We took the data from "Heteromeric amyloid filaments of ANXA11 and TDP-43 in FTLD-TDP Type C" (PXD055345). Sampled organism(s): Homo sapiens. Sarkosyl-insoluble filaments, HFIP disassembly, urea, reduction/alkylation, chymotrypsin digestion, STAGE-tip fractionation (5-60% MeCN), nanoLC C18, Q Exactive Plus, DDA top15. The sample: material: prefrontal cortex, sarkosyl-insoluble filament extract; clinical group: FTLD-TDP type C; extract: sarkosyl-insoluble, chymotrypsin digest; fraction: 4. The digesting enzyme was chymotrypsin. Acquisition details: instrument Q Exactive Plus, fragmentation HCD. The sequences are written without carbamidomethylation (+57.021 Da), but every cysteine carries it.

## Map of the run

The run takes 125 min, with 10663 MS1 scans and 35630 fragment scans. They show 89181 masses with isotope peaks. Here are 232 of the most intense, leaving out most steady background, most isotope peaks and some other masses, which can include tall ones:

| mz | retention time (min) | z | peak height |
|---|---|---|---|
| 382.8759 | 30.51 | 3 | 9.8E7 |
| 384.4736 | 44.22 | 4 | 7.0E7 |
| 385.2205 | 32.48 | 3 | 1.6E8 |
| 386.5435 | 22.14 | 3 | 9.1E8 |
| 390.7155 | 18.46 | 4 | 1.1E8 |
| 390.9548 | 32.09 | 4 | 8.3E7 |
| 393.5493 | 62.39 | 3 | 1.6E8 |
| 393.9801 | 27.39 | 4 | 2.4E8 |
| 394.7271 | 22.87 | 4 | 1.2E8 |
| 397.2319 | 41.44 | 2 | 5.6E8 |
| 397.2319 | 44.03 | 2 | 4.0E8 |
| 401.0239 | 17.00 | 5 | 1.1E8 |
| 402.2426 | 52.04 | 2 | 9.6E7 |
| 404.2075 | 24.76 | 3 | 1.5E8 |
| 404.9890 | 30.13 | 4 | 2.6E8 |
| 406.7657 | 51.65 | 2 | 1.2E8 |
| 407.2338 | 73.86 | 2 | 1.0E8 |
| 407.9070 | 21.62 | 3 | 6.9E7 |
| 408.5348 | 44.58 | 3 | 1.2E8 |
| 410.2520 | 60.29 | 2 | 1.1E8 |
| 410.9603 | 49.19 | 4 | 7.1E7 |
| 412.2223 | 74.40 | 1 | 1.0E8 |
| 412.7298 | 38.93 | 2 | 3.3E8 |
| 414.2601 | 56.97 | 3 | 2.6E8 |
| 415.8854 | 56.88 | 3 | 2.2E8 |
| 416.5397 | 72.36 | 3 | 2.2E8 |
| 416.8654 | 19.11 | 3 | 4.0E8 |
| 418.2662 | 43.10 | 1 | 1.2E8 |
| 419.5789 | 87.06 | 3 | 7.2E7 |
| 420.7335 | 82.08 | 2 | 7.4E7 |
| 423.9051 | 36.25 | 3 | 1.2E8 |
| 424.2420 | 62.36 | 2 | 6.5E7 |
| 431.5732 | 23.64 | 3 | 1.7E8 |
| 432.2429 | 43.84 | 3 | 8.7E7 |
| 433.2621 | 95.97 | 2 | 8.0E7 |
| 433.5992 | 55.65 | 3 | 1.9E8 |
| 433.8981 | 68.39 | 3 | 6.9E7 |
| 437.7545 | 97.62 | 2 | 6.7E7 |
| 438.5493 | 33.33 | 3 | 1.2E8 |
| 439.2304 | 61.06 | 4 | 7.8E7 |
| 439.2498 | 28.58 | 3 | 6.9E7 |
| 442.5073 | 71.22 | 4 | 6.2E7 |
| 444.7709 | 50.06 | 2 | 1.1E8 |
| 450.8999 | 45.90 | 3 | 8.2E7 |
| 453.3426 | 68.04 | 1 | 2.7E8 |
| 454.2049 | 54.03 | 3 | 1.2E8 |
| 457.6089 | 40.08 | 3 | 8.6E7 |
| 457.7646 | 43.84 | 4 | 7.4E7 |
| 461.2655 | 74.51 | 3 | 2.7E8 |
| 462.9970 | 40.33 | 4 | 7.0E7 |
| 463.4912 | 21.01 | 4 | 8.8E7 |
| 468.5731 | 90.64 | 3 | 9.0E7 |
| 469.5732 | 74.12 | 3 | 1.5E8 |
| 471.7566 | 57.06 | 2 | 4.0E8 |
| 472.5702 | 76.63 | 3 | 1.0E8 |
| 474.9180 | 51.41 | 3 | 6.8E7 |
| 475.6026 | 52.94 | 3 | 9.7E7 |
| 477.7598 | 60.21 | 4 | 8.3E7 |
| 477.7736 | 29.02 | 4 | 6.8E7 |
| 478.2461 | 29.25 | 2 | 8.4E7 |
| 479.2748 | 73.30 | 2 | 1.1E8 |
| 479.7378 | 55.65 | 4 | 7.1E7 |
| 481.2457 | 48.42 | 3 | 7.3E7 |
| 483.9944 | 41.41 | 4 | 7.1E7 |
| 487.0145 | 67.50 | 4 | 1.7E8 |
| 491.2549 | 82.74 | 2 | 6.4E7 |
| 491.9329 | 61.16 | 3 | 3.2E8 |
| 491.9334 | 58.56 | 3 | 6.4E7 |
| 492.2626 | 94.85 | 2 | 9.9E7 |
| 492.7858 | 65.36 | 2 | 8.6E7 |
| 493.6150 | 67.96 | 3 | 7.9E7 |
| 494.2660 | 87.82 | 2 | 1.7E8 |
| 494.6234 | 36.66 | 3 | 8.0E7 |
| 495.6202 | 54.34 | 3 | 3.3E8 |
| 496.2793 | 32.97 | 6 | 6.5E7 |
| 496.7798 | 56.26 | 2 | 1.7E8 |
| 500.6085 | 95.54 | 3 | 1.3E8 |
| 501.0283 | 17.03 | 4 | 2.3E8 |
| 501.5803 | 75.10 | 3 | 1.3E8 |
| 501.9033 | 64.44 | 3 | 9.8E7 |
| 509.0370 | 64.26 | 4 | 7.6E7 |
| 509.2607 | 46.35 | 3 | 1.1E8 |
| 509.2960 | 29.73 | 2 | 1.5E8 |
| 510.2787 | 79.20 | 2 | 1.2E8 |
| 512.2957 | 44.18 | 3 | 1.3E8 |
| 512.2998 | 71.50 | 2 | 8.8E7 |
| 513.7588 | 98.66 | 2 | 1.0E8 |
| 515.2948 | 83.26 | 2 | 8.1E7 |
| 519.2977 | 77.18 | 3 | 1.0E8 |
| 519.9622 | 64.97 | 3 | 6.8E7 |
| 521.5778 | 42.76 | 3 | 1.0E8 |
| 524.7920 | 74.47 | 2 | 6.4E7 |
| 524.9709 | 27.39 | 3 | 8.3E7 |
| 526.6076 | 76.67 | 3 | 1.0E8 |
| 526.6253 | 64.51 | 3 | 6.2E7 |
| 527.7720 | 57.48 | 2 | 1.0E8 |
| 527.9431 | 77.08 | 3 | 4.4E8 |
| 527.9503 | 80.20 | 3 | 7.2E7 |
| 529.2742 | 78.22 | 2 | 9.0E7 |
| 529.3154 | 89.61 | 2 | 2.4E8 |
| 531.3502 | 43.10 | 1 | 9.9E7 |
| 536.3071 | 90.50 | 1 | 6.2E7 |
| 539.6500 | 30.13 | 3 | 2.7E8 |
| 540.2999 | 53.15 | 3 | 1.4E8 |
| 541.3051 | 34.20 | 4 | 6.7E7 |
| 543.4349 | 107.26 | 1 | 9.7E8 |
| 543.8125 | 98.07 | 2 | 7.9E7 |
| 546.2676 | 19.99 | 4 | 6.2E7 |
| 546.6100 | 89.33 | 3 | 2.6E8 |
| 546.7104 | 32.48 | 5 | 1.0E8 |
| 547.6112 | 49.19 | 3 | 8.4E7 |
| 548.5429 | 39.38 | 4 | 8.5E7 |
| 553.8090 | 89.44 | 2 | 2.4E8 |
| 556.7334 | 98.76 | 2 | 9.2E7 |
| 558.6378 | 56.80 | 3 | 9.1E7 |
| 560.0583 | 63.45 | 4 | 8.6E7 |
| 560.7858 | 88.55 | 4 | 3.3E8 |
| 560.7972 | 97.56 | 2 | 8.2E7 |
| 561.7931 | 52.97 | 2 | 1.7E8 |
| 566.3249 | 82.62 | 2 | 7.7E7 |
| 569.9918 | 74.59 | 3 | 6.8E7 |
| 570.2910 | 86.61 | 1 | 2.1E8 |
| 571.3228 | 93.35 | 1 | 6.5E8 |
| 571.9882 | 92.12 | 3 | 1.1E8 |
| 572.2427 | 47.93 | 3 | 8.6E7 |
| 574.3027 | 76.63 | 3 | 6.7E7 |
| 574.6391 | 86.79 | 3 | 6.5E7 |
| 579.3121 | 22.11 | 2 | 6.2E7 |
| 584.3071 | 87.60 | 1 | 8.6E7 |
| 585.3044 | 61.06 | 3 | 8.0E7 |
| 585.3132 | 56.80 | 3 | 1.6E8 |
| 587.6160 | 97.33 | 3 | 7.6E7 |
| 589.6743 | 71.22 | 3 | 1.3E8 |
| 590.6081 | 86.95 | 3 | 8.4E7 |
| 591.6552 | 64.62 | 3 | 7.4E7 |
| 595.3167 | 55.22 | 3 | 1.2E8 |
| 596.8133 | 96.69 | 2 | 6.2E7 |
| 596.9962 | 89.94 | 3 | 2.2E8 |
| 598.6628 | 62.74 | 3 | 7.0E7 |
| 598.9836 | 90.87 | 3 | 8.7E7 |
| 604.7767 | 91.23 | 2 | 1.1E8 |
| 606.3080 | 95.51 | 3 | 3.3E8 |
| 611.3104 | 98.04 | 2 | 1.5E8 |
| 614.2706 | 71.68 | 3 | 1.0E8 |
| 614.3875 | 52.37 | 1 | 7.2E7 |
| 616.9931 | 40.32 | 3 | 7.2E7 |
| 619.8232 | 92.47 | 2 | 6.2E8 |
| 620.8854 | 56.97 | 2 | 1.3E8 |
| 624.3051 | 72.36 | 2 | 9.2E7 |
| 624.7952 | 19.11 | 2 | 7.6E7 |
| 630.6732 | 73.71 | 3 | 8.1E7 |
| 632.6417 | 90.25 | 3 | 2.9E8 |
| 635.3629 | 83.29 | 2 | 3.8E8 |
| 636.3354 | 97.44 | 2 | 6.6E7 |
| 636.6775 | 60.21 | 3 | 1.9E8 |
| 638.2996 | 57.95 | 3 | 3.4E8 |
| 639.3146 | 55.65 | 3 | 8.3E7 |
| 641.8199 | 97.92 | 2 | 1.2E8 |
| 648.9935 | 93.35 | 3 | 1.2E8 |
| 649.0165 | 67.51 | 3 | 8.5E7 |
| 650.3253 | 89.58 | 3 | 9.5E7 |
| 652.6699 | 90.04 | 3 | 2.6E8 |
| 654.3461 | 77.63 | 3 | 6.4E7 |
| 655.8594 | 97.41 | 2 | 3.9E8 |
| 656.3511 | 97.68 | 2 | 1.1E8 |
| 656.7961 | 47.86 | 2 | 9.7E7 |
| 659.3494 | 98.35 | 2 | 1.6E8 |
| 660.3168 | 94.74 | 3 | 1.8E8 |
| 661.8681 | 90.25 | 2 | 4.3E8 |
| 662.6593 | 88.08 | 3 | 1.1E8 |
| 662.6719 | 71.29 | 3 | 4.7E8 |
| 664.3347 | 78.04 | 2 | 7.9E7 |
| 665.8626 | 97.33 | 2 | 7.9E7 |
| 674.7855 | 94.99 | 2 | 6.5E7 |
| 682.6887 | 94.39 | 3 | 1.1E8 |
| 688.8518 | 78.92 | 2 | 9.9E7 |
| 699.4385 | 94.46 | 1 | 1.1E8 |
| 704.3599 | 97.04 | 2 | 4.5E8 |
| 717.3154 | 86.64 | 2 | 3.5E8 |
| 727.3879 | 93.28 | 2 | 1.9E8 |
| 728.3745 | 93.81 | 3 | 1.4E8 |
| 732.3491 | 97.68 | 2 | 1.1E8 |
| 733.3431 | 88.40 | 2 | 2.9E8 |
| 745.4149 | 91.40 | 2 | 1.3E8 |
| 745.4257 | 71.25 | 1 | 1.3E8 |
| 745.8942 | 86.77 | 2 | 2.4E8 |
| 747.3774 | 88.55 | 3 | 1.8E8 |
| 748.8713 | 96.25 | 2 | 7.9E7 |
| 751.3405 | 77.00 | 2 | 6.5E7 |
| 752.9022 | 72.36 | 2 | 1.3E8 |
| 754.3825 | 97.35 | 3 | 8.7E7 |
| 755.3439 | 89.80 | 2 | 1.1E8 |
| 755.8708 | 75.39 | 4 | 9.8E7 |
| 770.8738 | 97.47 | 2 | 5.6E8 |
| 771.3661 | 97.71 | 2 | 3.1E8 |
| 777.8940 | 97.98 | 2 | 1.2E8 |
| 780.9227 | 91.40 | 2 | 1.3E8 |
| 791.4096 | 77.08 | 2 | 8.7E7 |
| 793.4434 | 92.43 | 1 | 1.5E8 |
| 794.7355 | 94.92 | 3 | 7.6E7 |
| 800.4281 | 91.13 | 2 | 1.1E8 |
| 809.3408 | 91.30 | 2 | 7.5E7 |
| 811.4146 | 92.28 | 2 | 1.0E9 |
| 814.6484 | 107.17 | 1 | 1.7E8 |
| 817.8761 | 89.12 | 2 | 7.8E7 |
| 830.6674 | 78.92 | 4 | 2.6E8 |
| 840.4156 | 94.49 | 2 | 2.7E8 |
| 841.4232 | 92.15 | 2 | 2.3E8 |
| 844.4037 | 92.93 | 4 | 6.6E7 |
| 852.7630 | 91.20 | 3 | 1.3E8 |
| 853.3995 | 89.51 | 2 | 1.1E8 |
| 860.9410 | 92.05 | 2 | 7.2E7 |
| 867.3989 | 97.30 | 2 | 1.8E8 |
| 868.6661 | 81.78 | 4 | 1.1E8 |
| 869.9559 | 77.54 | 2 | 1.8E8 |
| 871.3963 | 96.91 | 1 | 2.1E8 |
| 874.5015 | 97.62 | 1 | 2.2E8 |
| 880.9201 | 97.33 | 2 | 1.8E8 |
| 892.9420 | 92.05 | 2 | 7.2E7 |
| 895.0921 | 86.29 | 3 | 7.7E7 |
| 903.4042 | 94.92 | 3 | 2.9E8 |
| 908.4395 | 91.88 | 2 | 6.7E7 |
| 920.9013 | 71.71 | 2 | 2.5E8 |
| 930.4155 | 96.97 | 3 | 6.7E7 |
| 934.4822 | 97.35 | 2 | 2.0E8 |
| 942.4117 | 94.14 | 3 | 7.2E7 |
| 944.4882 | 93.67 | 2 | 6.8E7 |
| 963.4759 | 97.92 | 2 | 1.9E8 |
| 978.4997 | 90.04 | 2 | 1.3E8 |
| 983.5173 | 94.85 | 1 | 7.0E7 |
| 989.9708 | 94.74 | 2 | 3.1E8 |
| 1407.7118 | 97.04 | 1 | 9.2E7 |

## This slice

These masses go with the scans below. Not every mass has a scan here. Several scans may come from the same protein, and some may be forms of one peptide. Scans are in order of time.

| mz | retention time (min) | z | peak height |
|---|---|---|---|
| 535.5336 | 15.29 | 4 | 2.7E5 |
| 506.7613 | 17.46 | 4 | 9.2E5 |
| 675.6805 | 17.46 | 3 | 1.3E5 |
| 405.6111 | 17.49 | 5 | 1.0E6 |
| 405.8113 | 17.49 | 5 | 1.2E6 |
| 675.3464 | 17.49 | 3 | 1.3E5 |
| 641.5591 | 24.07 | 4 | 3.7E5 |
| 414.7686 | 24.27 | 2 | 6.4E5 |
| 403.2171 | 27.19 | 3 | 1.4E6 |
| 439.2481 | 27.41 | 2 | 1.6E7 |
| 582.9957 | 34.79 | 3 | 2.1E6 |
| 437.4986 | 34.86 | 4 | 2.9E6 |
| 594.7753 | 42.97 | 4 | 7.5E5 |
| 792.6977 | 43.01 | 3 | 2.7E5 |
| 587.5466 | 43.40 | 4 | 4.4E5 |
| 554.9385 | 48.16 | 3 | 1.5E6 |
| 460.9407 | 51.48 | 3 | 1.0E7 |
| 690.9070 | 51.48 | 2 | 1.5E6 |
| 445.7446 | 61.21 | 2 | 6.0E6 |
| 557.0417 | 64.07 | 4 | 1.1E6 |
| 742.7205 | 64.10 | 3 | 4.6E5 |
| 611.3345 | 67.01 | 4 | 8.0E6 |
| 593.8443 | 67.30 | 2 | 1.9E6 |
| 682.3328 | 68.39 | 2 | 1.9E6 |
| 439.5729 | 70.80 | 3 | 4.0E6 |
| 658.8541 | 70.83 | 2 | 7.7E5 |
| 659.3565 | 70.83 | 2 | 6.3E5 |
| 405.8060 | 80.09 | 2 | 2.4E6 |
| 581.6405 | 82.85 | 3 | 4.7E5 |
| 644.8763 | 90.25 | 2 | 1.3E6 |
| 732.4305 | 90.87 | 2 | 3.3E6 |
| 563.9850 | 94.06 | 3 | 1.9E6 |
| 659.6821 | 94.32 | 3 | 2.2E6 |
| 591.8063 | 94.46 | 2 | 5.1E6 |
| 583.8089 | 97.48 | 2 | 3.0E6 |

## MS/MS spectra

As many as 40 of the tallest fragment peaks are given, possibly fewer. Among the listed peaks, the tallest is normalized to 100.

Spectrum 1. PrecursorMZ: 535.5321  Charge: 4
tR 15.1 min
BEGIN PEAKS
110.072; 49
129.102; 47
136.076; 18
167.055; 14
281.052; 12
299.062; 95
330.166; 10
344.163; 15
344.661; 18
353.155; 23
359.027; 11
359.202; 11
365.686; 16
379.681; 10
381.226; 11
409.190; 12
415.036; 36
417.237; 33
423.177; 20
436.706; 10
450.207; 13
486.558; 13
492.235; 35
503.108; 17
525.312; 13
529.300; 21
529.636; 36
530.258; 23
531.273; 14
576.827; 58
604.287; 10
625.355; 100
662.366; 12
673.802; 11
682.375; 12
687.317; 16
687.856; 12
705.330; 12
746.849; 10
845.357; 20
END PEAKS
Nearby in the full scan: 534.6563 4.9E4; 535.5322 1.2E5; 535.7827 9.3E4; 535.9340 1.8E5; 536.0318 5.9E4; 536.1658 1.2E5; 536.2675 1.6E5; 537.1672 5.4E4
Call: HASGPPGTANPPSANPKAKPSR
Probability: 90%
Peaks accounted for:
359.202 y3 +PSR
576.827 y11^2
625.355 y12^2 +P
417.237 y12^3
682.375 y13^2 +N
353.155 b4
450.207 b5 +P
604.287 b7 +PG
705.330 b8 +T
687.317 b8-H2O
344.163 b8-H2O^2
379.681 b9-H2O^2
436.706 b10-H2O^2
531.273 prec-NH3^4
110.072 Imm-H

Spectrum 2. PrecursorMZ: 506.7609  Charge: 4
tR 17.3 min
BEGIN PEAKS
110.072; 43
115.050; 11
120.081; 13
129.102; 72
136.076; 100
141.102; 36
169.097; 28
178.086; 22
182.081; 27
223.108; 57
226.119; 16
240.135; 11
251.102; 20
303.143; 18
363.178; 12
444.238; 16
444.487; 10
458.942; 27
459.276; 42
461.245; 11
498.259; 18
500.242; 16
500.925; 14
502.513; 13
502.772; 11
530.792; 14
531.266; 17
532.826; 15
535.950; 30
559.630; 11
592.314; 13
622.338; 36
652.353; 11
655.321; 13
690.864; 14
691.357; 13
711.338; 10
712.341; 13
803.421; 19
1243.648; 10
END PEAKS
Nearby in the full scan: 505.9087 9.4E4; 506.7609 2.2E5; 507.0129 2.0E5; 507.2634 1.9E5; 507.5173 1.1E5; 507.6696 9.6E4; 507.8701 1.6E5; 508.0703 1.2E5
Call: YSPAPQHPPAHKQGPKHF
Probability: 90%
Peaks accounted for:
303.143 y2 +HF
1243.648 y11
622.338 y11^2
690.864 y12^2 +H
803.421 y14^2 +PQ
535.950 y14^3
559.630 y15^3 +A
444.238 y16^4 +P
251.102 b2 +YS
223.108 a2
141.102 int PA-CO
169.097 int PA
226.119 int PQ
363.178 int PQH
531.266 int PAPQH
110.072 Imm-H
120.081 Imm-F
136.076 Imm-Y
444.487 y16^4+i

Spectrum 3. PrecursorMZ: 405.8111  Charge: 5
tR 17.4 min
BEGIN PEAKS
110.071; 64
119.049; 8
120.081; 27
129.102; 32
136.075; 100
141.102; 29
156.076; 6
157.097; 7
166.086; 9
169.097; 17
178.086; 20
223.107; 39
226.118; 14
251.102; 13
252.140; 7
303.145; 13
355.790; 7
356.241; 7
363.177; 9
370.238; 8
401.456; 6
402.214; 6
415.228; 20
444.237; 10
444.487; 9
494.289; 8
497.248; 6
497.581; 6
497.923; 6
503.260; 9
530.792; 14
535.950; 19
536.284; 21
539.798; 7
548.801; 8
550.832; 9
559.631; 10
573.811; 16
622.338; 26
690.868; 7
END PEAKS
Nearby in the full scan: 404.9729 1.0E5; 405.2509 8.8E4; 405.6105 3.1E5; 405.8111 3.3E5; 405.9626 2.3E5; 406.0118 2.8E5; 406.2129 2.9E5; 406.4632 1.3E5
Call: YSPAPQHPPAHKQGPKHF at M+1
Probability: 90%
Peaks accounted for:
166.086 y1 +F
303.145 y2 +H
573.811 y10^2
622.338 y11^2 +P
415.228 y11^3
690.868 y12^2 +H
535.950 y14^3 +PQ
559.631 y15^3 +A
251.102 b2 +YS
223.107 a2
141.102 int PA-CO
169.097 int PA
226.118 int PQ
363.177 int PQH
110.071 Imm-H
120.081 Imm-F
136.075 Imm-Y
536.284 y14^3+i

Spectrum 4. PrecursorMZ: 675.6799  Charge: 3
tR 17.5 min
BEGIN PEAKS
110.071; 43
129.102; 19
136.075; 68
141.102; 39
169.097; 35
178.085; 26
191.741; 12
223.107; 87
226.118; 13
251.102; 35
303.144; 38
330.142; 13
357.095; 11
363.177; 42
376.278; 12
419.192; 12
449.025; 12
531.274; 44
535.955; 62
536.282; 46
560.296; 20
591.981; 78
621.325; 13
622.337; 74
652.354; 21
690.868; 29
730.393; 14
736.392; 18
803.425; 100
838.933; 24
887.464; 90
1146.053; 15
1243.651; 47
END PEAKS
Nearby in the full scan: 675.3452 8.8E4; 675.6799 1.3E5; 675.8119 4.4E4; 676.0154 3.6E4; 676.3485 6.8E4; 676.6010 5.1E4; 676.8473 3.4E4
Call: YSPAPQHPPAHKQGPKHF at M+1
Probability: 90%
Peaks accounted for:
303.144 y2 +HF
1243.651 y11
622.337 y11^2
690.868 y12^2 +H
803.425 y14^2 +PQ
838.933 y15^2 +A
887.464 y16^2 +P
591.981 y16^3
251.102 b2 +YS
419.192 b4 +PA
330.142 b3-H2O
223.107 a2
141.102 int PA-CO
169.097 int PA
226.118 int PQ
363.177 int PQH
110.071 Imm-H
136.075 Imm-Y

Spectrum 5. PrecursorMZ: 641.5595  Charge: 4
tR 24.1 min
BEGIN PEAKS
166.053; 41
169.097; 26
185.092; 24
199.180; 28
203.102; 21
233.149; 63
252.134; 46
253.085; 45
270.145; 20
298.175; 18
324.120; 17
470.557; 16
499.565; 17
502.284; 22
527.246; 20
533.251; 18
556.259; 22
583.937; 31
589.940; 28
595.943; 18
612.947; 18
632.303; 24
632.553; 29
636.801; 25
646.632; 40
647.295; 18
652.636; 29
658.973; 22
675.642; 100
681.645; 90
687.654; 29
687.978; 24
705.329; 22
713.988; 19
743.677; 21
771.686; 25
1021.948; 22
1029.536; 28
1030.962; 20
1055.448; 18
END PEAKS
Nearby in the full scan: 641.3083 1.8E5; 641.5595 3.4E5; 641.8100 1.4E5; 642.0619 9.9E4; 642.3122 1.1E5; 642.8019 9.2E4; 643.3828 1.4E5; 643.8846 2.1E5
Call: SRGASRSSSPGAGGGHSTSTSTSPATTL at M+1
Probability: 90%
Peaks accounted for:
233.149 y2 +TL
502.284 y5 +PAT
636.801 b15^2
705.329 b16^2 +H
470.557 b16^3
499.565 b17^3 +S
533.251 b18^3 +T
595.943 b20^3 +ST
1030.962 b23^2 +STS
687.654 b23^3
743.677 b25^3 +PA
1021.948 b23-H2O^2
252.134 int PAT-H2O
270.145 int PAT

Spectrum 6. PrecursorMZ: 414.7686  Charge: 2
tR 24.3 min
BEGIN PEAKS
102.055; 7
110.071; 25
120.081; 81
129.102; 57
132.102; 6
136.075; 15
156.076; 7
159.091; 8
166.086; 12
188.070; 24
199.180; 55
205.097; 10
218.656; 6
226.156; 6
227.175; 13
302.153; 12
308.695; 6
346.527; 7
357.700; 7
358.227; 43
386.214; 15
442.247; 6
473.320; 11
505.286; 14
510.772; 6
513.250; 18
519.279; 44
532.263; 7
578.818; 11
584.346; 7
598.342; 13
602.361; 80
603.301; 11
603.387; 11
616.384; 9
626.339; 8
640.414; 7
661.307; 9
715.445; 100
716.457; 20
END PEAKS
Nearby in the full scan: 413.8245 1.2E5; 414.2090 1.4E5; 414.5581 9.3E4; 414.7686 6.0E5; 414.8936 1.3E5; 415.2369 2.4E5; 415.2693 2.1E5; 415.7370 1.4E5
Call: ILERKGL
Probability: 85%
Next best: LLGSLRGL (10%)
The fragments do not clearly separate these candidates.
Fragments explained for the first candidate:
132.102 y1 +L
473.320 y4 +RKG
602.361 y5 +E
715.445 y6 +L
358.227 y6^2
227.175 b2 +IL
640.414 b5 +ERK
584.346 y5-H2O
199.180 a2
102.055 Imm-E

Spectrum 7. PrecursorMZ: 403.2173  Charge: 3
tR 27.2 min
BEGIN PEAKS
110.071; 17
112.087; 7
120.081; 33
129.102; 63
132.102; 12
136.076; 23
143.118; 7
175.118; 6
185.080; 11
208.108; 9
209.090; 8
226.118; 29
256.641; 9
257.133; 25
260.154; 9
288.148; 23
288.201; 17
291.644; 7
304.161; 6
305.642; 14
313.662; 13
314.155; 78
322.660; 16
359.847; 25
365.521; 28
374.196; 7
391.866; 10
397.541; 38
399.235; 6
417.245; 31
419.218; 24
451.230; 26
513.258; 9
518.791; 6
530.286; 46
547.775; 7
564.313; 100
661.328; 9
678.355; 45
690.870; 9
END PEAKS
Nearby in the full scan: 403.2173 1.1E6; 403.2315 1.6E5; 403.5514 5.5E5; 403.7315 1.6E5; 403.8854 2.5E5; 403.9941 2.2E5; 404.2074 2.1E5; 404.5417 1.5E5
Call: RMNKNFERL
Probability: 98%
Peaks accounted for:
132.102 y1 +L
288.201 y2 +R
417.245 y3 +E
564.313 y4 +F
678.355 y5 +N
288.148 b2 +RM
530.286 b4 +NK
399.235 y3-H2O
661.328 y5-NH3
513.258 b4-NH3
256.641 b4-H2O^2
257.133 b4-NH3^2
313.662 b5-H2O^2
314.155 b5-NH3^2
260.154 a2
374.196 a3
397.541 prec-NH3^3
112.087 Imm-R-NH3
120.081 Imm-F

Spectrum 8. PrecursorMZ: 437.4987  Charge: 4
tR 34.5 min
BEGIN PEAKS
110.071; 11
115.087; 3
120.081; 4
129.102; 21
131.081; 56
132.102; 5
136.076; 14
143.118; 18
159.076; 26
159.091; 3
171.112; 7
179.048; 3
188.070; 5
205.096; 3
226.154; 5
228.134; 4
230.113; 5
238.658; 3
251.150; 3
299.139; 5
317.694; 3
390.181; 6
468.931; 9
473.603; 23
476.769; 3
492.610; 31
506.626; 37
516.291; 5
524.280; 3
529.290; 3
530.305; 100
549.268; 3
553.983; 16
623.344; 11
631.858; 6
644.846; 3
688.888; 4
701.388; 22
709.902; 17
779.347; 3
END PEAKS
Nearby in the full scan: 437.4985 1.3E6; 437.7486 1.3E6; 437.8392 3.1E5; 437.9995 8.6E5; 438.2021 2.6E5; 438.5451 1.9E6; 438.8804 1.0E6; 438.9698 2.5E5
Call: SAAVGVGPRPPRERGQL
Probability: 90%
Peaks accounted for:
132.102 y1 +L
476.769 y8^2
631.858 y11^2 +GPR
709.902 y13^2 +GV
473.603 y13^3
506.626 y14^3 +V
530.305 y15^3 +A
553.983 y16^3 +A
159.076 b2 +SA
230.113 b3 +A
623.344 y11-NH3^2
701.388 y13-NH3^2
524.280 b7-H2O
131.081 a2
143.118 int AV-CO
171.112 int AV
228.134 int AVG

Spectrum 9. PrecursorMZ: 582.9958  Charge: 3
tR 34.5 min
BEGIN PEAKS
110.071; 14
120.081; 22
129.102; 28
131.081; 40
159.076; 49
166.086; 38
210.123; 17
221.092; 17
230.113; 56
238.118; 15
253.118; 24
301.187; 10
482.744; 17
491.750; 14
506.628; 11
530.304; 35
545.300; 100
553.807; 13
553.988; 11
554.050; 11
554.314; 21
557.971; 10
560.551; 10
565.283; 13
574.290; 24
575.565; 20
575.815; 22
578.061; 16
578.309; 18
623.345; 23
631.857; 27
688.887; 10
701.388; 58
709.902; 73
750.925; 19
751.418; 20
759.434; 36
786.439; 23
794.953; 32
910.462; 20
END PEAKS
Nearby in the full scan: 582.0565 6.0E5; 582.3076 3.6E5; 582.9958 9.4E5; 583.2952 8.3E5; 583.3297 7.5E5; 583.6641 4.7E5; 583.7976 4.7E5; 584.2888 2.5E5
The same neutral mass as scan 8, at another charge and at about the same time. Recurring here: that scan's b2, b3, y11^2, y13^2, y14^3 and y15^3.
Call: SAAVGVGPRPPRERGQL
Probability: 90%
Peaks accounted for:
631.857 y11^2
709.902 y13^2 +GV
759.434 y14^2 +V
506.628 y14^3
794.953 y15^2 +A
530.304 y15^3
159.076 b2 +SA
230.113 b3 +A
623.345 y11-NH3^2
701.388 y13-NH3^2
750.925 y14-NH3^2
786.439 y15-NH3^2
131.081 a2

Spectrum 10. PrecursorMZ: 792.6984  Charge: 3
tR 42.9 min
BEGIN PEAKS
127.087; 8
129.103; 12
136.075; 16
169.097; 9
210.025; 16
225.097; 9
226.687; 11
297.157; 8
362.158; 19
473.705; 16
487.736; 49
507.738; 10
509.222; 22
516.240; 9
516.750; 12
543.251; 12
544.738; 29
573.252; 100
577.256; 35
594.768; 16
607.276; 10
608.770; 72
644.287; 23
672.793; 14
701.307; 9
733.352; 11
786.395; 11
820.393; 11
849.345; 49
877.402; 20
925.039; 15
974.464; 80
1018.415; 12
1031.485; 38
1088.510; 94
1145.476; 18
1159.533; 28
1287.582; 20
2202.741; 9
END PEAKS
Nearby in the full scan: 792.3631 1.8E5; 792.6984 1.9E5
Call: SHHPQMMPAAGAAGGPGSRPPGGSY at M+1
Probability: 99%
Peaks accounted for:
577.256 y6
733.352 y7 +R
820.393 y8 +S
877.402 y9 +G
974.464 y10 +P
487.736 y10^2
1031.485 y11 +G
516.240 y11^2
1088.510 y12 +G
1159.533 y13 +A
225.097 b2 +SH
362.158 b3 +H
849.345 b7
473.705 b8^2 +P
509.222 b9^2 +A
544.738 b10^2 +A
1145.476 b11 +G
573.252 b11^2
608.770 b12^2 +A
1287.582 b13 +A
644.287 b13^2
672.793 b14^2 +G
701.307 b15^2 +G
507.738 y11-NH3^2
607.276 y14-NH3^2
169.097 int PA
297.157 int PAAG
136.075 Imm-Y

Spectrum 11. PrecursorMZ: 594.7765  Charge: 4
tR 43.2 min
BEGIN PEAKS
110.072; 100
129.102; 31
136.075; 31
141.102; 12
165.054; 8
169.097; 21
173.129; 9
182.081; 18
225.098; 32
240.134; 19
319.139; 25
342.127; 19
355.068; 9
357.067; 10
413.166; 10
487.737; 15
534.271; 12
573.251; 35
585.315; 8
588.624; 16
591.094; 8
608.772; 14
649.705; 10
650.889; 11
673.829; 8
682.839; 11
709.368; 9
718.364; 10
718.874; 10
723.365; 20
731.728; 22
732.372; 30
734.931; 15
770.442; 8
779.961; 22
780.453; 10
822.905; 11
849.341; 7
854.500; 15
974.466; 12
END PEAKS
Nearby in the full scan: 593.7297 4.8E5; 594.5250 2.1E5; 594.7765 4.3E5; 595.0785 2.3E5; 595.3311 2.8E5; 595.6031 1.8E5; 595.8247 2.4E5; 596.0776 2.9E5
Call: SHHPQMMPAAGAAGGPGSRPPGGSY at M+1
Probability: 90%
Peaks accounted for:
182.081 y1 +Y
974.466 y10
487.737 y10^2
225.098 b2 +SH
849.341 b7
573.251 b11^2
608.772 b12^2 +A
240.134 int PAA
110.072 Imm-H
136.075 Imm-Y

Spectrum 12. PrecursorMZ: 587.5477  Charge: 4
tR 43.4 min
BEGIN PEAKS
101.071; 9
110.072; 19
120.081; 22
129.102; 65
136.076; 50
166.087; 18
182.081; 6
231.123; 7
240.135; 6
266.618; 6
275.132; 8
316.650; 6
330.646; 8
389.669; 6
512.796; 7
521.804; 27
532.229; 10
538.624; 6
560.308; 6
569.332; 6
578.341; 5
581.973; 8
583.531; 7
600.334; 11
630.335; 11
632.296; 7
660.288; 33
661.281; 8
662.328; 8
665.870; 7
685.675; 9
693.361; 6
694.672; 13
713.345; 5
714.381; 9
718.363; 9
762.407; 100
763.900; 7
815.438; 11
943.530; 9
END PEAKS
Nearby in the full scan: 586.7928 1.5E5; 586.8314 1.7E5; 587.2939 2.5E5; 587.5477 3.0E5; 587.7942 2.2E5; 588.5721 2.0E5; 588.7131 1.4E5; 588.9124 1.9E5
Call: CRSQQYPAARPAEPRGQQVF at M+1
Probability: 90%
Peaks accounted for:
166.087 y1 +F
762.407 y14^2
532.229 b4
266.618 b4^2
660.288 b5 +Q
330.646 b5^2
694.672 b18^3
632.296 a5
240.135 int PAA
101.071 Imm-Q
120.081 Imm-F
136.076 Imm-Y

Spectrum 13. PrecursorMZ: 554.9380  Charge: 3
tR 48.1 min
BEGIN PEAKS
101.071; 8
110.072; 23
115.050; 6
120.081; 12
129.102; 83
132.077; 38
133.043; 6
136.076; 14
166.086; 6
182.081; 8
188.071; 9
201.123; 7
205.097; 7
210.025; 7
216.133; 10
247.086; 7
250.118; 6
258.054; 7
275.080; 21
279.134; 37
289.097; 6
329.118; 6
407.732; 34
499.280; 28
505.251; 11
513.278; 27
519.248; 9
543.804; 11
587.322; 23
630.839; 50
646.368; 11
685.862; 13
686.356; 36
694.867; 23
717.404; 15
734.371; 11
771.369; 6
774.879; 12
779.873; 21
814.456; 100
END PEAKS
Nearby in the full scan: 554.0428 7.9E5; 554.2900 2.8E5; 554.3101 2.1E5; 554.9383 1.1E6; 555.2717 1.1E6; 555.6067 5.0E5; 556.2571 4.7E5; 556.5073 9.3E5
Call: NCQSSGSKPAARLTW
Probability: 99%
Peaks accounted for:
205.097 y1 +W
646.368 y5
717.404 y6 +A
814.456 y7 +P
407.732 y7^2
543.804 y10^2 +GSK
587.322 y11^2 +S
630.839 y12^2 +S
694.867 y13^2 +Q
774.879 y14^2 +C
275.080 b2 +NC
685.862 y13-H2O^2
686.356 y13-NH3^2
258.054 b2-NH3
247.086 a2
216.133 int SK
289.097 int CQ
101.071 Imm-Q
133.043 Imm-C(cam)

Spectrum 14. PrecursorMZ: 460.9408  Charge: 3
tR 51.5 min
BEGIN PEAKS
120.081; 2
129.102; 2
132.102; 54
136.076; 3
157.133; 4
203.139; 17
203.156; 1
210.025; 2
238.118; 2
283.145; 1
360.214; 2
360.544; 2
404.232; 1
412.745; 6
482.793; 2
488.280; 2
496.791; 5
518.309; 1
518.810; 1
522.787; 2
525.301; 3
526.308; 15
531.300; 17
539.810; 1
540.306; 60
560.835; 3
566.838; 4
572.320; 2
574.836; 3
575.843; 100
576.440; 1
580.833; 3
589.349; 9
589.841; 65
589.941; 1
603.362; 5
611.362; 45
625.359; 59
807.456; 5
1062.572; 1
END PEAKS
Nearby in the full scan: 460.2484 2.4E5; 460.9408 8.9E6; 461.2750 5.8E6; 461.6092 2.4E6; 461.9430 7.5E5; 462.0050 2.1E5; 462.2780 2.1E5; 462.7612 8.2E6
Call: AQRARLQPASVAL
Probability: 90%
Peaks accounted for:
132.102 y1 +L
203.139 y2 +A
412.745 b7^2
496.791 b9^2 +PA
540.306 b10^2 +S
589.841 b11^2 +V
625.359 b12^2 +A
807.456 b7-NH3
404.232 b7-NH3^2
488.280 b9-NH3^2
1062.572 b10-NH3
531.300 b10-H2O^2
580.833 b11-H2O^2

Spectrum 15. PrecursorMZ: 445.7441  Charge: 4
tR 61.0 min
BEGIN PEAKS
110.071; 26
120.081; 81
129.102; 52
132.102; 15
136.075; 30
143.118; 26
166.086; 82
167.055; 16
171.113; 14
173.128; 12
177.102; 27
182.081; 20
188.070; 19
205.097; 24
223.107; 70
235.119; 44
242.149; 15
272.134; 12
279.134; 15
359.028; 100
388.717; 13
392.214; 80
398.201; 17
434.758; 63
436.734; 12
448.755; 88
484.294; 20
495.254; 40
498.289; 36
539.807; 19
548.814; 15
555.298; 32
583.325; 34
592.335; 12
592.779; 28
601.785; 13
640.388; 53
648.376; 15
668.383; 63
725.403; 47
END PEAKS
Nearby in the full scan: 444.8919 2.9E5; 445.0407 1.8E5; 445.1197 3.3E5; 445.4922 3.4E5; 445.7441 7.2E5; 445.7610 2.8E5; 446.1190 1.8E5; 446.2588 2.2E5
Call: RDNRIQLVTSTPHEL at M+1
Probability: 99%
Peaks accounted for:
132.102 y1 +L
398.201 y3 +HE
495.254 y4 +P
272.134 b2 +RD
392.214 b6^2
448.755 b7^2 +L
498.289 b8^2 +V
548.814 b9^2 +T
592.335 b10^2 +S
539.807 b9-H2O^2
583.325 b10-H2O^2
110.071 Imm-H

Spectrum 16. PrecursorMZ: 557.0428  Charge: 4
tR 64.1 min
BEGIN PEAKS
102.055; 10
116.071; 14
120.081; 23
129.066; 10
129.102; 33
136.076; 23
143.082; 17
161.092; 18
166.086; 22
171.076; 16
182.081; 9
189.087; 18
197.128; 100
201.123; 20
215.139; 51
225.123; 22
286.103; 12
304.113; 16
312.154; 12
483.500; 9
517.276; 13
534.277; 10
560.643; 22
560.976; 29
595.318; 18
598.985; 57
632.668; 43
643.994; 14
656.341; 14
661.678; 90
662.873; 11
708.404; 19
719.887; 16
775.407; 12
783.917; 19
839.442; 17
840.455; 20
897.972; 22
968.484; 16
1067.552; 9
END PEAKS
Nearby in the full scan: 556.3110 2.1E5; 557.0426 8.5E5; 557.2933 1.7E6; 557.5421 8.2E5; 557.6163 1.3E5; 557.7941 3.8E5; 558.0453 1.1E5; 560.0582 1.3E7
Call: ELSTDLQDKKVEMLERKY
Probability: 99%
Peaks accounted for:
182.081 y1 +Y
595.318 y4 +ERK
708.404 y5 +L
839.442 y6 +M
968.484 y7 +E
1067.552 y8 +V
534.277 y8^2
719.887 y11^2 +DKK
783.917 y12^2 +Q
840.455 y13^2 +L
560.643 y13^3
897.972 y14^2 +D
598.985 y14^3
632.668 y15^3 +T
661.678 y16^3 +S
775.407 y12-NH3^2
225.123 b2-H2O
312.154 b3-H2O
102.055 a1
215.139 a2
161.092 int ST-CO
171.076 int ST-H2O
189.087 int ST
201.123 int LS
286.103 int STD-H2O
304.113 int STD
136.076 Imm-Y
560.976 y13^3+i

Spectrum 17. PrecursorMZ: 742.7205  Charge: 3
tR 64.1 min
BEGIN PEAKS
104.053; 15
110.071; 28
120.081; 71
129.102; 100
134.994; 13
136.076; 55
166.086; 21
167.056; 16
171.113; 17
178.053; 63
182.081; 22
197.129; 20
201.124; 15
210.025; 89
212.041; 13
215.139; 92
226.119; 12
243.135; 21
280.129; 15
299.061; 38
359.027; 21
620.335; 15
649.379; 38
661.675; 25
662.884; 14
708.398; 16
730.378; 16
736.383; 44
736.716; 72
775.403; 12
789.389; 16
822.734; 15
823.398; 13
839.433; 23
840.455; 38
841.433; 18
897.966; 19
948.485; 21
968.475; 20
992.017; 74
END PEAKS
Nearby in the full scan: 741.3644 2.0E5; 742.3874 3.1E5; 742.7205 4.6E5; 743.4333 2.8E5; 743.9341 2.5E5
Call: ELSTDLQDKKVEMLERKY at M+1
Probability: 90%
Peaks accounted for:
182.081 y1 +Y
708.398 y5
839.433 y6 +M
968.475 y7 +E
840.455 y13^2
897.966 y14^2 +D
948.485 y15^2 +T
992.017 y16^2 +S
661.675 y16^3
243.135 b2 +EL
775.403 y12-NH3^2
620.335 b11-H2O^2
215.139 a2
736.383 prec-H2O^3
736.716 prec-NH3^3
201.124 int LS
104.053 Imm-M
136.076 Imm-Y

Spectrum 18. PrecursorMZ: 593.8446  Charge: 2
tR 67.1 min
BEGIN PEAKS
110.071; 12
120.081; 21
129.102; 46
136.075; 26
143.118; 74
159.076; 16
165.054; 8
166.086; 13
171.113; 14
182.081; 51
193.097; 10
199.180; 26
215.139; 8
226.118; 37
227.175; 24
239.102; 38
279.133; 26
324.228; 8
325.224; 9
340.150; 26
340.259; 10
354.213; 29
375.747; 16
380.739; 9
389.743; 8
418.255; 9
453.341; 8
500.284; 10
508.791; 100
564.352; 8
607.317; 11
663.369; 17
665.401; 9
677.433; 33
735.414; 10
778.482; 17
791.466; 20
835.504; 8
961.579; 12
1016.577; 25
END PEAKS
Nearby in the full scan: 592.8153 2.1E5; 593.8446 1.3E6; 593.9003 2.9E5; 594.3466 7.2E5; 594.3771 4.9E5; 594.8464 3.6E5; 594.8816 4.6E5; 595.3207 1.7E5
Call: GIPQKPIITGY
Probability: 99%
Peaks accounted for:
182.081 y1 +Y
239.102 y2 +G
340.150 y3 +T
663.369 y6 +PII
791.466 y7 +K
1016.577 y9 +PQ
508.791 y9^2
171.113 b2 +GI
143.118 a2
159.076 int TG
199.180 int II-CO
215.139 int IT
226.118 int PQ
227.175 int II
324.228 int PII
354.213 int PQK
564.352 int PQKPI
677.433 int PQKPII
136.075 Imm-Y

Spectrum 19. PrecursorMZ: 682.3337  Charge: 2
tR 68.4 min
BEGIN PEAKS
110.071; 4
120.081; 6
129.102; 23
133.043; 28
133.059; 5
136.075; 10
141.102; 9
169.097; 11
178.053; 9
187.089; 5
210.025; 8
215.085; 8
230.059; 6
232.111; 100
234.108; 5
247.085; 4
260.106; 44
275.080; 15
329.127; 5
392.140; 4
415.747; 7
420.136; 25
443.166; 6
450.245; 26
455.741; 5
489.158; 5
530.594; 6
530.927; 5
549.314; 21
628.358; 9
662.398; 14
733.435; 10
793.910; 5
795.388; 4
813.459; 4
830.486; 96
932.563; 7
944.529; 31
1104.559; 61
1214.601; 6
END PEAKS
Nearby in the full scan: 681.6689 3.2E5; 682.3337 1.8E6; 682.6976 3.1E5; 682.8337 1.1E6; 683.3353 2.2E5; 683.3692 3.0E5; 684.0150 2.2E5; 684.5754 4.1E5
Call: CVCNPALVRQF
Probability: 99%
Peaks accounted for:
450.245 y3 +RQF
549.314 y4 +V
662.398 y5 +L
733.435 y6 +A
830.486 y7 +P
415.747 y7^2
944.529 y8 +N
1104.559 y9 +C
260.106 b2 +CV
420.136 b3 +C
813.459 y7-NH3
133.043 a1
232.111 a2
392.140 a3
141.102 int PA-CO
169.097 int PA
247.085 int CN-CO
275.080 int CN
120.081 Imm-F

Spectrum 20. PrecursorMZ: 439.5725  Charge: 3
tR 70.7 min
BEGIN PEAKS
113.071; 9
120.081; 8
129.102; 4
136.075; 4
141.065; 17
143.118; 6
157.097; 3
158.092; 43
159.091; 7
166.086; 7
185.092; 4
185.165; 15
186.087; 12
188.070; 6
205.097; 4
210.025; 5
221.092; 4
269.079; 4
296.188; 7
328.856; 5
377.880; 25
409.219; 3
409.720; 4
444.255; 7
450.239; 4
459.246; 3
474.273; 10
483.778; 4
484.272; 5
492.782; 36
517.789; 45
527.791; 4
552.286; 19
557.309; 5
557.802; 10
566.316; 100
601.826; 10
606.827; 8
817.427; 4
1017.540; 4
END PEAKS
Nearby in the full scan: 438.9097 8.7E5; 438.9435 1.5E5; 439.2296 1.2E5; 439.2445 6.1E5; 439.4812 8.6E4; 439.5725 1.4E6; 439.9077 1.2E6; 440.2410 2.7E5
Call: NAPSLQDRLRF
Probability: 99%
Peaks accounted for:
166.086 y1 +F
296.188 y4^2 +RLR
474.273 y7^2 +LQD
517.789 y8^2 +S
566.316 y9^2 +P
377.880 y9^3
186.087 b2 +NA
817.427 y6-NH3
409.219 y6-NH3^2
1017.540 y8-NH3
557.309 y9-H2O^2
557.802 y9-NH3^2
158.092 a2
157.097 int PS-CO
185.092 int PS
120.081 Imm-F

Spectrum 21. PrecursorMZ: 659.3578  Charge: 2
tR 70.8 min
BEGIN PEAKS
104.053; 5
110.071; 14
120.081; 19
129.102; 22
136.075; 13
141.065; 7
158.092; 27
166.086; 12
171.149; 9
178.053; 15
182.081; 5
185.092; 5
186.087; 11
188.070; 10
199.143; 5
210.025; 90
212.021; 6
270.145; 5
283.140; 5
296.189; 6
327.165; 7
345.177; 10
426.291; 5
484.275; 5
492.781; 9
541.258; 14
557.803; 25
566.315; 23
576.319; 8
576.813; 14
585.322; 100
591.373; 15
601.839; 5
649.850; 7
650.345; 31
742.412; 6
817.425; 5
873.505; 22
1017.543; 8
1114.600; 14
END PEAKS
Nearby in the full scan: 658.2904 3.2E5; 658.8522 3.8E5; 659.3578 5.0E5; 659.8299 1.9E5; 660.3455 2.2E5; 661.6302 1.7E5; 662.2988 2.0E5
Call: NAPSLQDRLRF at M+1
Probability: 99%
Peaks accounted for:
166.086 y1 +F
591.373 y4 +RLR
566.315 y9^2
601.839 y10^2 +A
186.087 b2 +NA
283.140 b3 +P
576.319 b10^2
817.425 y6-NH3
1017.543 y8-NH3
1114.600 y9-NH3
557.803 y9-NH3^2
158.092 a2
649.850 prec-H2O^2
650.345 prec-NH3^2
426.291 int RLR
541.258 int PSLQD
120.081 Imm-F

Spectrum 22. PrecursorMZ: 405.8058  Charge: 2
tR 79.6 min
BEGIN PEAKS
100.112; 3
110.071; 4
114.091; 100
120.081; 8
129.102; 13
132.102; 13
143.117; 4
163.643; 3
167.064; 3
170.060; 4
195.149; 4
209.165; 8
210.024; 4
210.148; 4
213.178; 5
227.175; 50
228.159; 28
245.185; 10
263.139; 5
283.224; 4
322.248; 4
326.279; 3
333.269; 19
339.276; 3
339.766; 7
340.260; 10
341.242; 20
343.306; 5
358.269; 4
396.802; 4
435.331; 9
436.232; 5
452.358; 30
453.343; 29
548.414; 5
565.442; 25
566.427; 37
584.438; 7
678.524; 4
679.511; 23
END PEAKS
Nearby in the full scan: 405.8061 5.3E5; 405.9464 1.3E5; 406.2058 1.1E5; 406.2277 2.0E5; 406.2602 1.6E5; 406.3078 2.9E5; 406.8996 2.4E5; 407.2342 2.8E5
Call: LLLLLLL
Probability: 30%
Next best: LLLLLLI (30%)
These differ only by I and L, which have the same mass.
Fragments explained for the first candidate:
132.102 y1 +L
245.185 y2 +L
358.269 y3 +L
584.438 y5 +LL
227.175 b2 +LL
340.260 b3 +L
453.343 b4 +L
566.427 b5 +L
679.511 b6 +L
114.091 y1-H2O
209.165 b2-H2O
322.248 b3-H2O
435.331 b4-H2O
548.414 b5-H2O
396.802 prec-H2O^2

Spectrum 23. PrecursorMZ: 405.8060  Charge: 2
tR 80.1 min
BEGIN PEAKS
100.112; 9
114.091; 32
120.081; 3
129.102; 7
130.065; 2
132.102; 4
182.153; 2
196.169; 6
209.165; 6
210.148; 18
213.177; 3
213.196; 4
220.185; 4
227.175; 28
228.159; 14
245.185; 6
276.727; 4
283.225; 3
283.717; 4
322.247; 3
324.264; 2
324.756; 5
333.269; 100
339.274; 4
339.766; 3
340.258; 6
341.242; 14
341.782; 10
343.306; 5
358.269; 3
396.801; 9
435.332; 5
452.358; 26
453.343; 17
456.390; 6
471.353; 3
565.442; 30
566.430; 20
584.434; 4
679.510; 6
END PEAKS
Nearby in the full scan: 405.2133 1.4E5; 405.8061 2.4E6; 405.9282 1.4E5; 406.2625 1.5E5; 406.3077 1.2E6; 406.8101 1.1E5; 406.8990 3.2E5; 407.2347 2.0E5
Call: LLLLLLL
Probability: 30%
Next best: LLLLLLI (30%)
These differ only by I and L, which have the same mass.
Fragments explained for the first candidate:
132.102 y1 +L
245.185 y2 +L
358.269 y3 +L
471.353 y4 +L
584.434 y5 +L
227.175 b2 +LL
340.258 b3 +L
453.343 b4 +L
566.430 b5 +L
679.510 b6 +L
114.091 y1-H2O
209.165 b2-H2O
322.247 b3-H2O
435.332 b4-H2O
396.801 prec-H2O^2

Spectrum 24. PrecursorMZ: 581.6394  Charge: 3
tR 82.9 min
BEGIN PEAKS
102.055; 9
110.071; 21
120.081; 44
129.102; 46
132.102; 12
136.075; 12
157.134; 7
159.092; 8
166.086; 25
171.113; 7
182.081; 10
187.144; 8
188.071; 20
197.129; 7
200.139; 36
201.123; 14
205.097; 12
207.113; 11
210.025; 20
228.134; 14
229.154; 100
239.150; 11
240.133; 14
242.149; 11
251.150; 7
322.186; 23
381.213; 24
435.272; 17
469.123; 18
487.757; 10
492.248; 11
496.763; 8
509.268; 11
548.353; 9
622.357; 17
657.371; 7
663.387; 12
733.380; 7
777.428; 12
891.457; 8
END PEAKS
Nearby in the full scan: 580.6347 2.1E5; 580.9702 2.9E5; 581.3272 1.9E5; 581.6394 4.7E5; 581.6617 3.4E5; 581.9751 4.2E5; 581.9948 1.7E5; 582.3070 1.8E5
Call: AIHLLDGGNTEIQKSF
Probability: 99%
Peaks accounted for:
166.086 y1 +F
381.213 y3 +KS
509.268 y4 +Q
622.357 y5 +I
322.186 b3 +AIH
435.272 b4 +L
548.353 b5 +L
663.387 b6 +D
777.428 b8 +GG
891.457 b9 +N
496.763 b10^2 +T
492.248 y4-NH3
733.380 y6-H2O
487.757 b10-H2O^2
157.134 a2
102.055 Imm-E
110.071 Imm-H
120.081 Imm-F

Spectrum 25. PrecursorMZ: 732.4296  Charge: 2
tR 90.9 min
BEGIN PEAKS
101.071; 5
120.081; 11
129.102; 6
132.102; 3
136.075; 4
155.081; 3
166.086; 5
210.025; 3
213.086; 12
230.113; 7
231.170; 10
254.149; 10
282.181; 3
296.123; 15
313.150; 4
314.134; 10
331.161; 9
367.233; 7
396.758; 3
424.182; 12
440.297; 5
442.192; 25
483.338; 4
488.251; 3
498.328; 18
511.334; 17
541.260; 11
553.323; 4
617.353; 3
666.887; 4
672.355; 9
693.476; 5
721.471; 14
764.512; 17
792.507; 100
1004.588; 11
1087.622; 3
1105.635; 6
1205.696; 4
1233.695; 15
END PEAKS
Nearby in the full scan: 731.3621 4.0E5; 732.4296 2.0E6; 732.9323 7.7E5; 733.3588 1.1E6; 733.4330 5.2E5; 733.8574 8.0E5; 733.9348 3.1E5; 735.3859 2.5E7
Call: ARLVAPLAPDTQVL
Probability: 99%
Peaks accounted for:
132.102 y1 +L
231.170 y2 +V
672.355 y6
440.297 b4
511.334 b5 +A
721.471 b7 +PL
792.507 b8 +A
396.758 b8^2
1004.588 b10 +PD
1105.635 b11 +T
553.323 b11^2
1233.695 b12 +Q
617.353 b12^2
666.887 b13^2 +V
1087.622 b11-H2O
483.338 a5
693.476 a7
764.512 a8
1205.696 a12
213.086 int PD
230.113 int TQ
282.181 int APL
296.123 int PDT-H2O
314.134 int PDT
442.192 int PDTQ
541.260 int PDTQV
101.071 Imm-Q

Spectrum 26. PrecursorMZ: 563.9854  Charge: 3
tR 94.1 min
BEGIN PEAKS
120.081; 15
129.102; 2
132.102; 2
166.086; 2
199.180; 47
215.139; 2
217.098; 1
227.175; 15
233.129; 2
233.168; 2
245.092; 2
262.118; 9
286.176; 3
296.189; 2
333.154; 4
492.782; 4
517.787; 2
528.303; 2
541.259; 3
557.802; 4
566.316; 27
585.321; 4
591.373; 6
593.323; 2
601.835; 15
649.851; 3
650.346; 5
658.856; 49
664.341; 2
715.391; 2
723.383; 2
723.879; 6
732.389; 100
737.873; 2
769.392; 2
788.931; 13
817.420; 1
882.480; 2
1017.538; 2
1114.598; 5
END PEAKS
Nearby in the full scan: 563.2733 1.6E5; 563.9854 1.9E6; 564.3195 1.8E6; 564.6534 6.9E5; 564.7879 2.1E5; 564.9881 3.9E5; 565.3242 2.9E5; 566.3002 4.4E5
Compared with scan 20, this peptide measures about 373.24 Da heavier. Shared peaks include that scan's y1, y4^2, y8^2 and y9^2.
Call: IIFNAPSLQDRLRF
Probability: 99%
Peaks accounted for:
166.086 y1 +F
591.373 y4 +RLR
296.189 y4^2
517.787 y8^2
566.316 y9^2 +P
601.835 y10^2 +A
658.856 y11^2 +N
732.389 y12^2 +F
788.931 y13^2 +I
227.175 b2 +II
1017.538 y8-NH3
1114.598 y9-NH3
557.802 y9-NH3^2
593.323 y10-NH3^2
649.851 y11-H2O^2
650.346 y11-NH3^2
723.383 y12-H2O^2
723.879 y12-NH3^2
199.180 a2
262.118 int FN
333.154 int FNA
541.259 int PSLQD
120.081 Imm-F

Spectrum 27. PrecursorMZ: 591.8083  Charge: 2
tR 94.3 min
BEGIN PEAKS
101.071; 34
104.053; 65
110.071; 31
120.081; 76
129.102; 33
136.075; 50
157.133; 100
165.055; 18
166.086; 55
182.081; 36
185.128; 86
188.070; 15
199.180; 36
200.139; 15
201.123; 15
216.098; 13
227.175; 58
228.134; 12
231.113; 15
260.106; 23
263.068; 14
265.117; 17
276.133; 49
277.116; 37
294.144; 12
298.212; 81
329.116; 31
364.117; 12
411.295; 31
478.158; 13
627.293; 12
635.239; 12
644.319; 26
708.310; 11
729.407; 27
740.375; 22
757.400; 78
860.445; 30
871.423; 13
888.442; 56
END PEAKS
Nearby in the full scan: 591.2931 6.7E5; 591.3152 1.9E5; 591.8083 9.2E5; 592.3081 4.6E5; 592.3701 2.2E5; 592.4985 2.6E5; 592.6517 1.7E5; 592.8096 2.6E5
Call: AIILLNTDM[+15.9949]Y
Probability: 99%
Peaks accounted for:
182.081 y1 +Y
329.116 y2 +M[+15.9949]
185.128 b2 +AI
298.212 b3 +I
411.295 b4 +L
265.117 y2-CH4SO
157.133 a2
364.117 int TDM[+15.9949]
478.158 int NTDM[+15.9949]
104.053 Imm-M
136.075 Imm-Y

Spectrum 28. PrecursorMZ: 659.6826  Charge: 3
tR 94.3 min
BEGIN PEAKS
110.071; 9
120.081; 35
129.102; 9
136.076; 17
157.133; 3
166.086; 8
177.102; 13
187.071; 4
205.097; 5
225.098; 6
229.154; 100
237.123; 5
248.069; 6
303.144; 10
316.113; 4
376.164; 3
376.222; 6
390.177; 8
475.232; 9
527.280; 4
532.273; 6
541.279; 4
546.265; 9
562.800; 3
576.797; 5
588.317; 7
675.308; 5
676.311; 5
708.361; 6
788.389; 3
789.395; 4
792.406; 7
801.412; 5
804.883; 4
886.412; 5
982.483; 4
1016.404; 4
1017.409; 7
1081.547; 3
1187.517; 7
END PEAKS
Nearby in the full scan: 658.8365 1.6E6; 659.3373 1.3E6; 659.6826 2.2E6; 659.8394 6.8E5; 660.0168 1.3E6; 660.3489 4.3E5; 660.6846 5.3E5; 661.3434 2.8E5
Call: SCKVIGDKVLGEEVSFPL
Probability: 90%
Peaks accounted for:
229.154 y2 +PL
376.222 y3 +F
248.069 b2 +SC
376.164 b3 +K
475.232 b4 +V
588.317 b5 +I
708.361 b13^2
801.412 b15^2 +VS
792.406 b15-H2O^2
187.071 int GE
316.113 int GEE
120.081 Imm-F

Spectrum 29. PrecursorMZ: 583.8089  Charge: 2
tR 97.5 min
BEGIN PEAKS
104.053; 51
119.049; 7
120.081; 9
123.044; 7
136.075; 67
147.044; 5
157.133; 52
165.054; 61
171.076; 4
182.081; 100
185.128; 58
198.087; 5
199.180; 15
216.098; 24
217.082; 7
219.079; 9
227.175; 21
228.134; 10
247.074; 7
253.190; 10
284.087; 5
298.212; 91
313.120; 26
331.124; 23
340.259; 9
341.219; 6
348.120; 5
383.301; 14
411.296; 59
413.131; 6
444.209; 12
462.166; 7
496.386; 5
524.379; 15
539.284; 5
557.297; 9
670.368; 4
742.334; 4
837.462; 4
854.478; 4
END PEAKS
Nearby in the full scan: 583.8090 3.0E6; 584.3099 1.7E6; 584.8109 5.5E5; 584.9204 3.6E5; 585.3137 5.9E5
Compared with scan 27, the neutral mass is about 16.00 Da lighter. Recurring here: that scan's b2, b3, b4 and y1. Moved by the same mass: scan 27's y2 to 313.120.
Call: AIILLNTDMY
Probability: 99%
Peaks accounted for:
182.081 y1 +Y
313.120 y2 +M
185.128 b2 +AI
298.212 b3 +I
411.296 b4 +L
524.379 b5 +L
157.133 a2
383.301 a4
496.386 a5
198.087 int NT-H2O
199.180 int II-CO
216.098 int NT
217.082 int TD
219.079 int DM-CO
227.175 int II
228.134 int LN
247.074 int DM
331.124 int NTD
340.259 int IIL
341.219 int LLN
348.120 int TDM
444.209 int LNTD
462.166 int NTDM
104.053 Imm-M
136.075 Imm-Y

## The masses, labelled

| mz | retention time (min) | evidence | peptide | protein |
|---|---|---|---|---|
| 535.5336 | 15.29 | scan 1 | HASGPPGTANPPSANPKAKPSR | IQSEC2 |
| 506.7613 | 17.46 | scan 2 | YSPAPQHPPAHKQGPKHF | IQSEC2 |
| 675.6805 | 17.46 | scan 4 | YSPAPQHPPAHKQGPKHF at M+1 | IQSEC2 |
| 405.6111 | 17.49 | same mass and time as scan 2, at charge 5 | YSPAPQHPPAHKQGPKHF | IQSEC2 |
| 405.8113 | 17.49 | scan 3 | YSPAPQHPPAHKQGPKHF at M+1 | IQSEC2 |
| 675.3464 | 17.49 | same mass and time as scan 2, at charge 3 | YSPAPQHPPAHKQGPKHF | IQSEC2 |
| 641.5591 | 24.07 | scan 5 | SRGASRSSSPGAGGGHSTSTSTSPATTL at M+1 | IQSEC2 |
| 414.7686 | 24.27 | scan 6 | ILERKGL | IQSEC2 |
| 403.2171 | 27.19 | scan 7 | RMNKNFERL | IQSEC2 |
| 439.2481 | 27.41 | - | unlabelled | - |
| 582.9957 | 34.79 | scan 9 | SAAVGVGPRPPRERGQL | IQSEC2 |
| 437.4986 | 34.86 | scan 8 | SAAVGVGPRPPRERGQL | IQSEC2 |
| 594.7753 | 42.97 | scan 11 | SHHPQMMPAAGAAGGPGSRPPGGSY at M+1 | IQSEC2 |
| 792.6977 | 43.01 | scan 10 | SHHPQMMPAAGAAGGPGSRPPGGSY at M+1 | IQSEC2 |
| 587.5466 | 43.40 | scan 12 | CRSQQYPAARPAEPRGQQVF at M+1 | PDE2A |
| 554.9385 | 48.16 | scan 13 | NCQSSGSKPAARLTW | CADM3 |
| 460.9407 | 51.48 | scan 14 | AQRARLQPASVAL | IQSEC2 |
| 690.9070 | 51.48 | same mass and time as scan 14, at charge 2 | AQRARLQPASVAL | IQSEC2 |
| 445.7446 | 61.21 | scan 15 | RDNRIQLVTSTPHEL at M+1 | CADM3 |
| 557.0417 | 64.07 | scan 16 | ELSTDLQDKKVEMLERKY | IQSEC2 |
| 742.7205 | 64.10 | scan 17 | ELSTDLQDKKVEMLERKY at M+1 | IQSEC2 |
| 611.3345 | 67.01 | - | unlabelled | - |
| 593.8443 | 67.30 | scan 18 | GIPQKPIITGY | CADM3 |
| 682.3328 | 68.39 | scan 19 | CVCNPALVRQF | IQSEC2 |
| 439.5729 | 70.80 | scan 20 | NAPSLQDRLRF | IQSEC2 |
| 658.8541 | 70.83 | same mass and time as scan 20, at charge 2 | NAPSLQDRLRF | IQSEC2 |
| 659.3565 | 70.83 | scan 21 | NAPSLQDRLRF at M+1 | IQSEC2 |
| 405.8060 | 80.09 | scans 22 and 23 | LLLLLLL (only a guess) | CADM3 (or a close relative), if the peptide is right |
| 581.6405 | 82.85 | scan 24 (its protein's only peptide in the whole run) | AIHLLDGGNTEIQKSF | ITPR3 (rests on one peptide) |
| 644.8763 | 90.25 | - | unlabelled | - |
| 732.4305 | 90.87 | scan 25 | ARLVAPLAPDTQVL | PDE2A |
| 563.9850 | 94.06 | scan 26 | IIFNAPSLQDRLRF | IQSEC2 |
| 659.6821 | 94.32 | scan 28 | SCKVIGDKVLGEEVSFPL | PDE2A |
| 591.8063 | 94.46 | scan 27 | AIILLNTDM[+15.9949]Y | IQSEC2 (or a close relative) |
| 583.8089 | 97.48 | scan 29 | AIILLNTDMY | IQSEC2 (or a close relative) |

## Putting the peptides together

- Scans 1, 2, 3, 4, 5, 6, 7, 8, 9, 10, 11, 14, 16, 17, 19, 20, 21, 26, 27 and 29: 13 peptides of IQ motif and SEC7 domain-containing protein 2 (IQSEC2, Q5JU85). These scans cover residues 189-233, 293-305, 324-341, 362-370, 792-798, 865-875, 887-896, 1059-1072, 1371-1388, 1391-1415 and 1462-1483 of its 1488 residues. 1 of the peptides could also come from a close relative.
- Scans 12, 25 and 28: 3 peptides of cGMP-dependent 3',5'-cyclic phosphodiesterase (PDE2A, O00408). These scans cover residues 11-30, 133-146 and 275-292 of its 941 residues.
- Scans 13, 15 and 18: 3 peptides of Cell adhesion molecule 3 (CADM3, Q8N126). These scans cover residues 79-93, 128-138 and 151-165 of its 398 residues. Scans 22 and 23 may belong here too.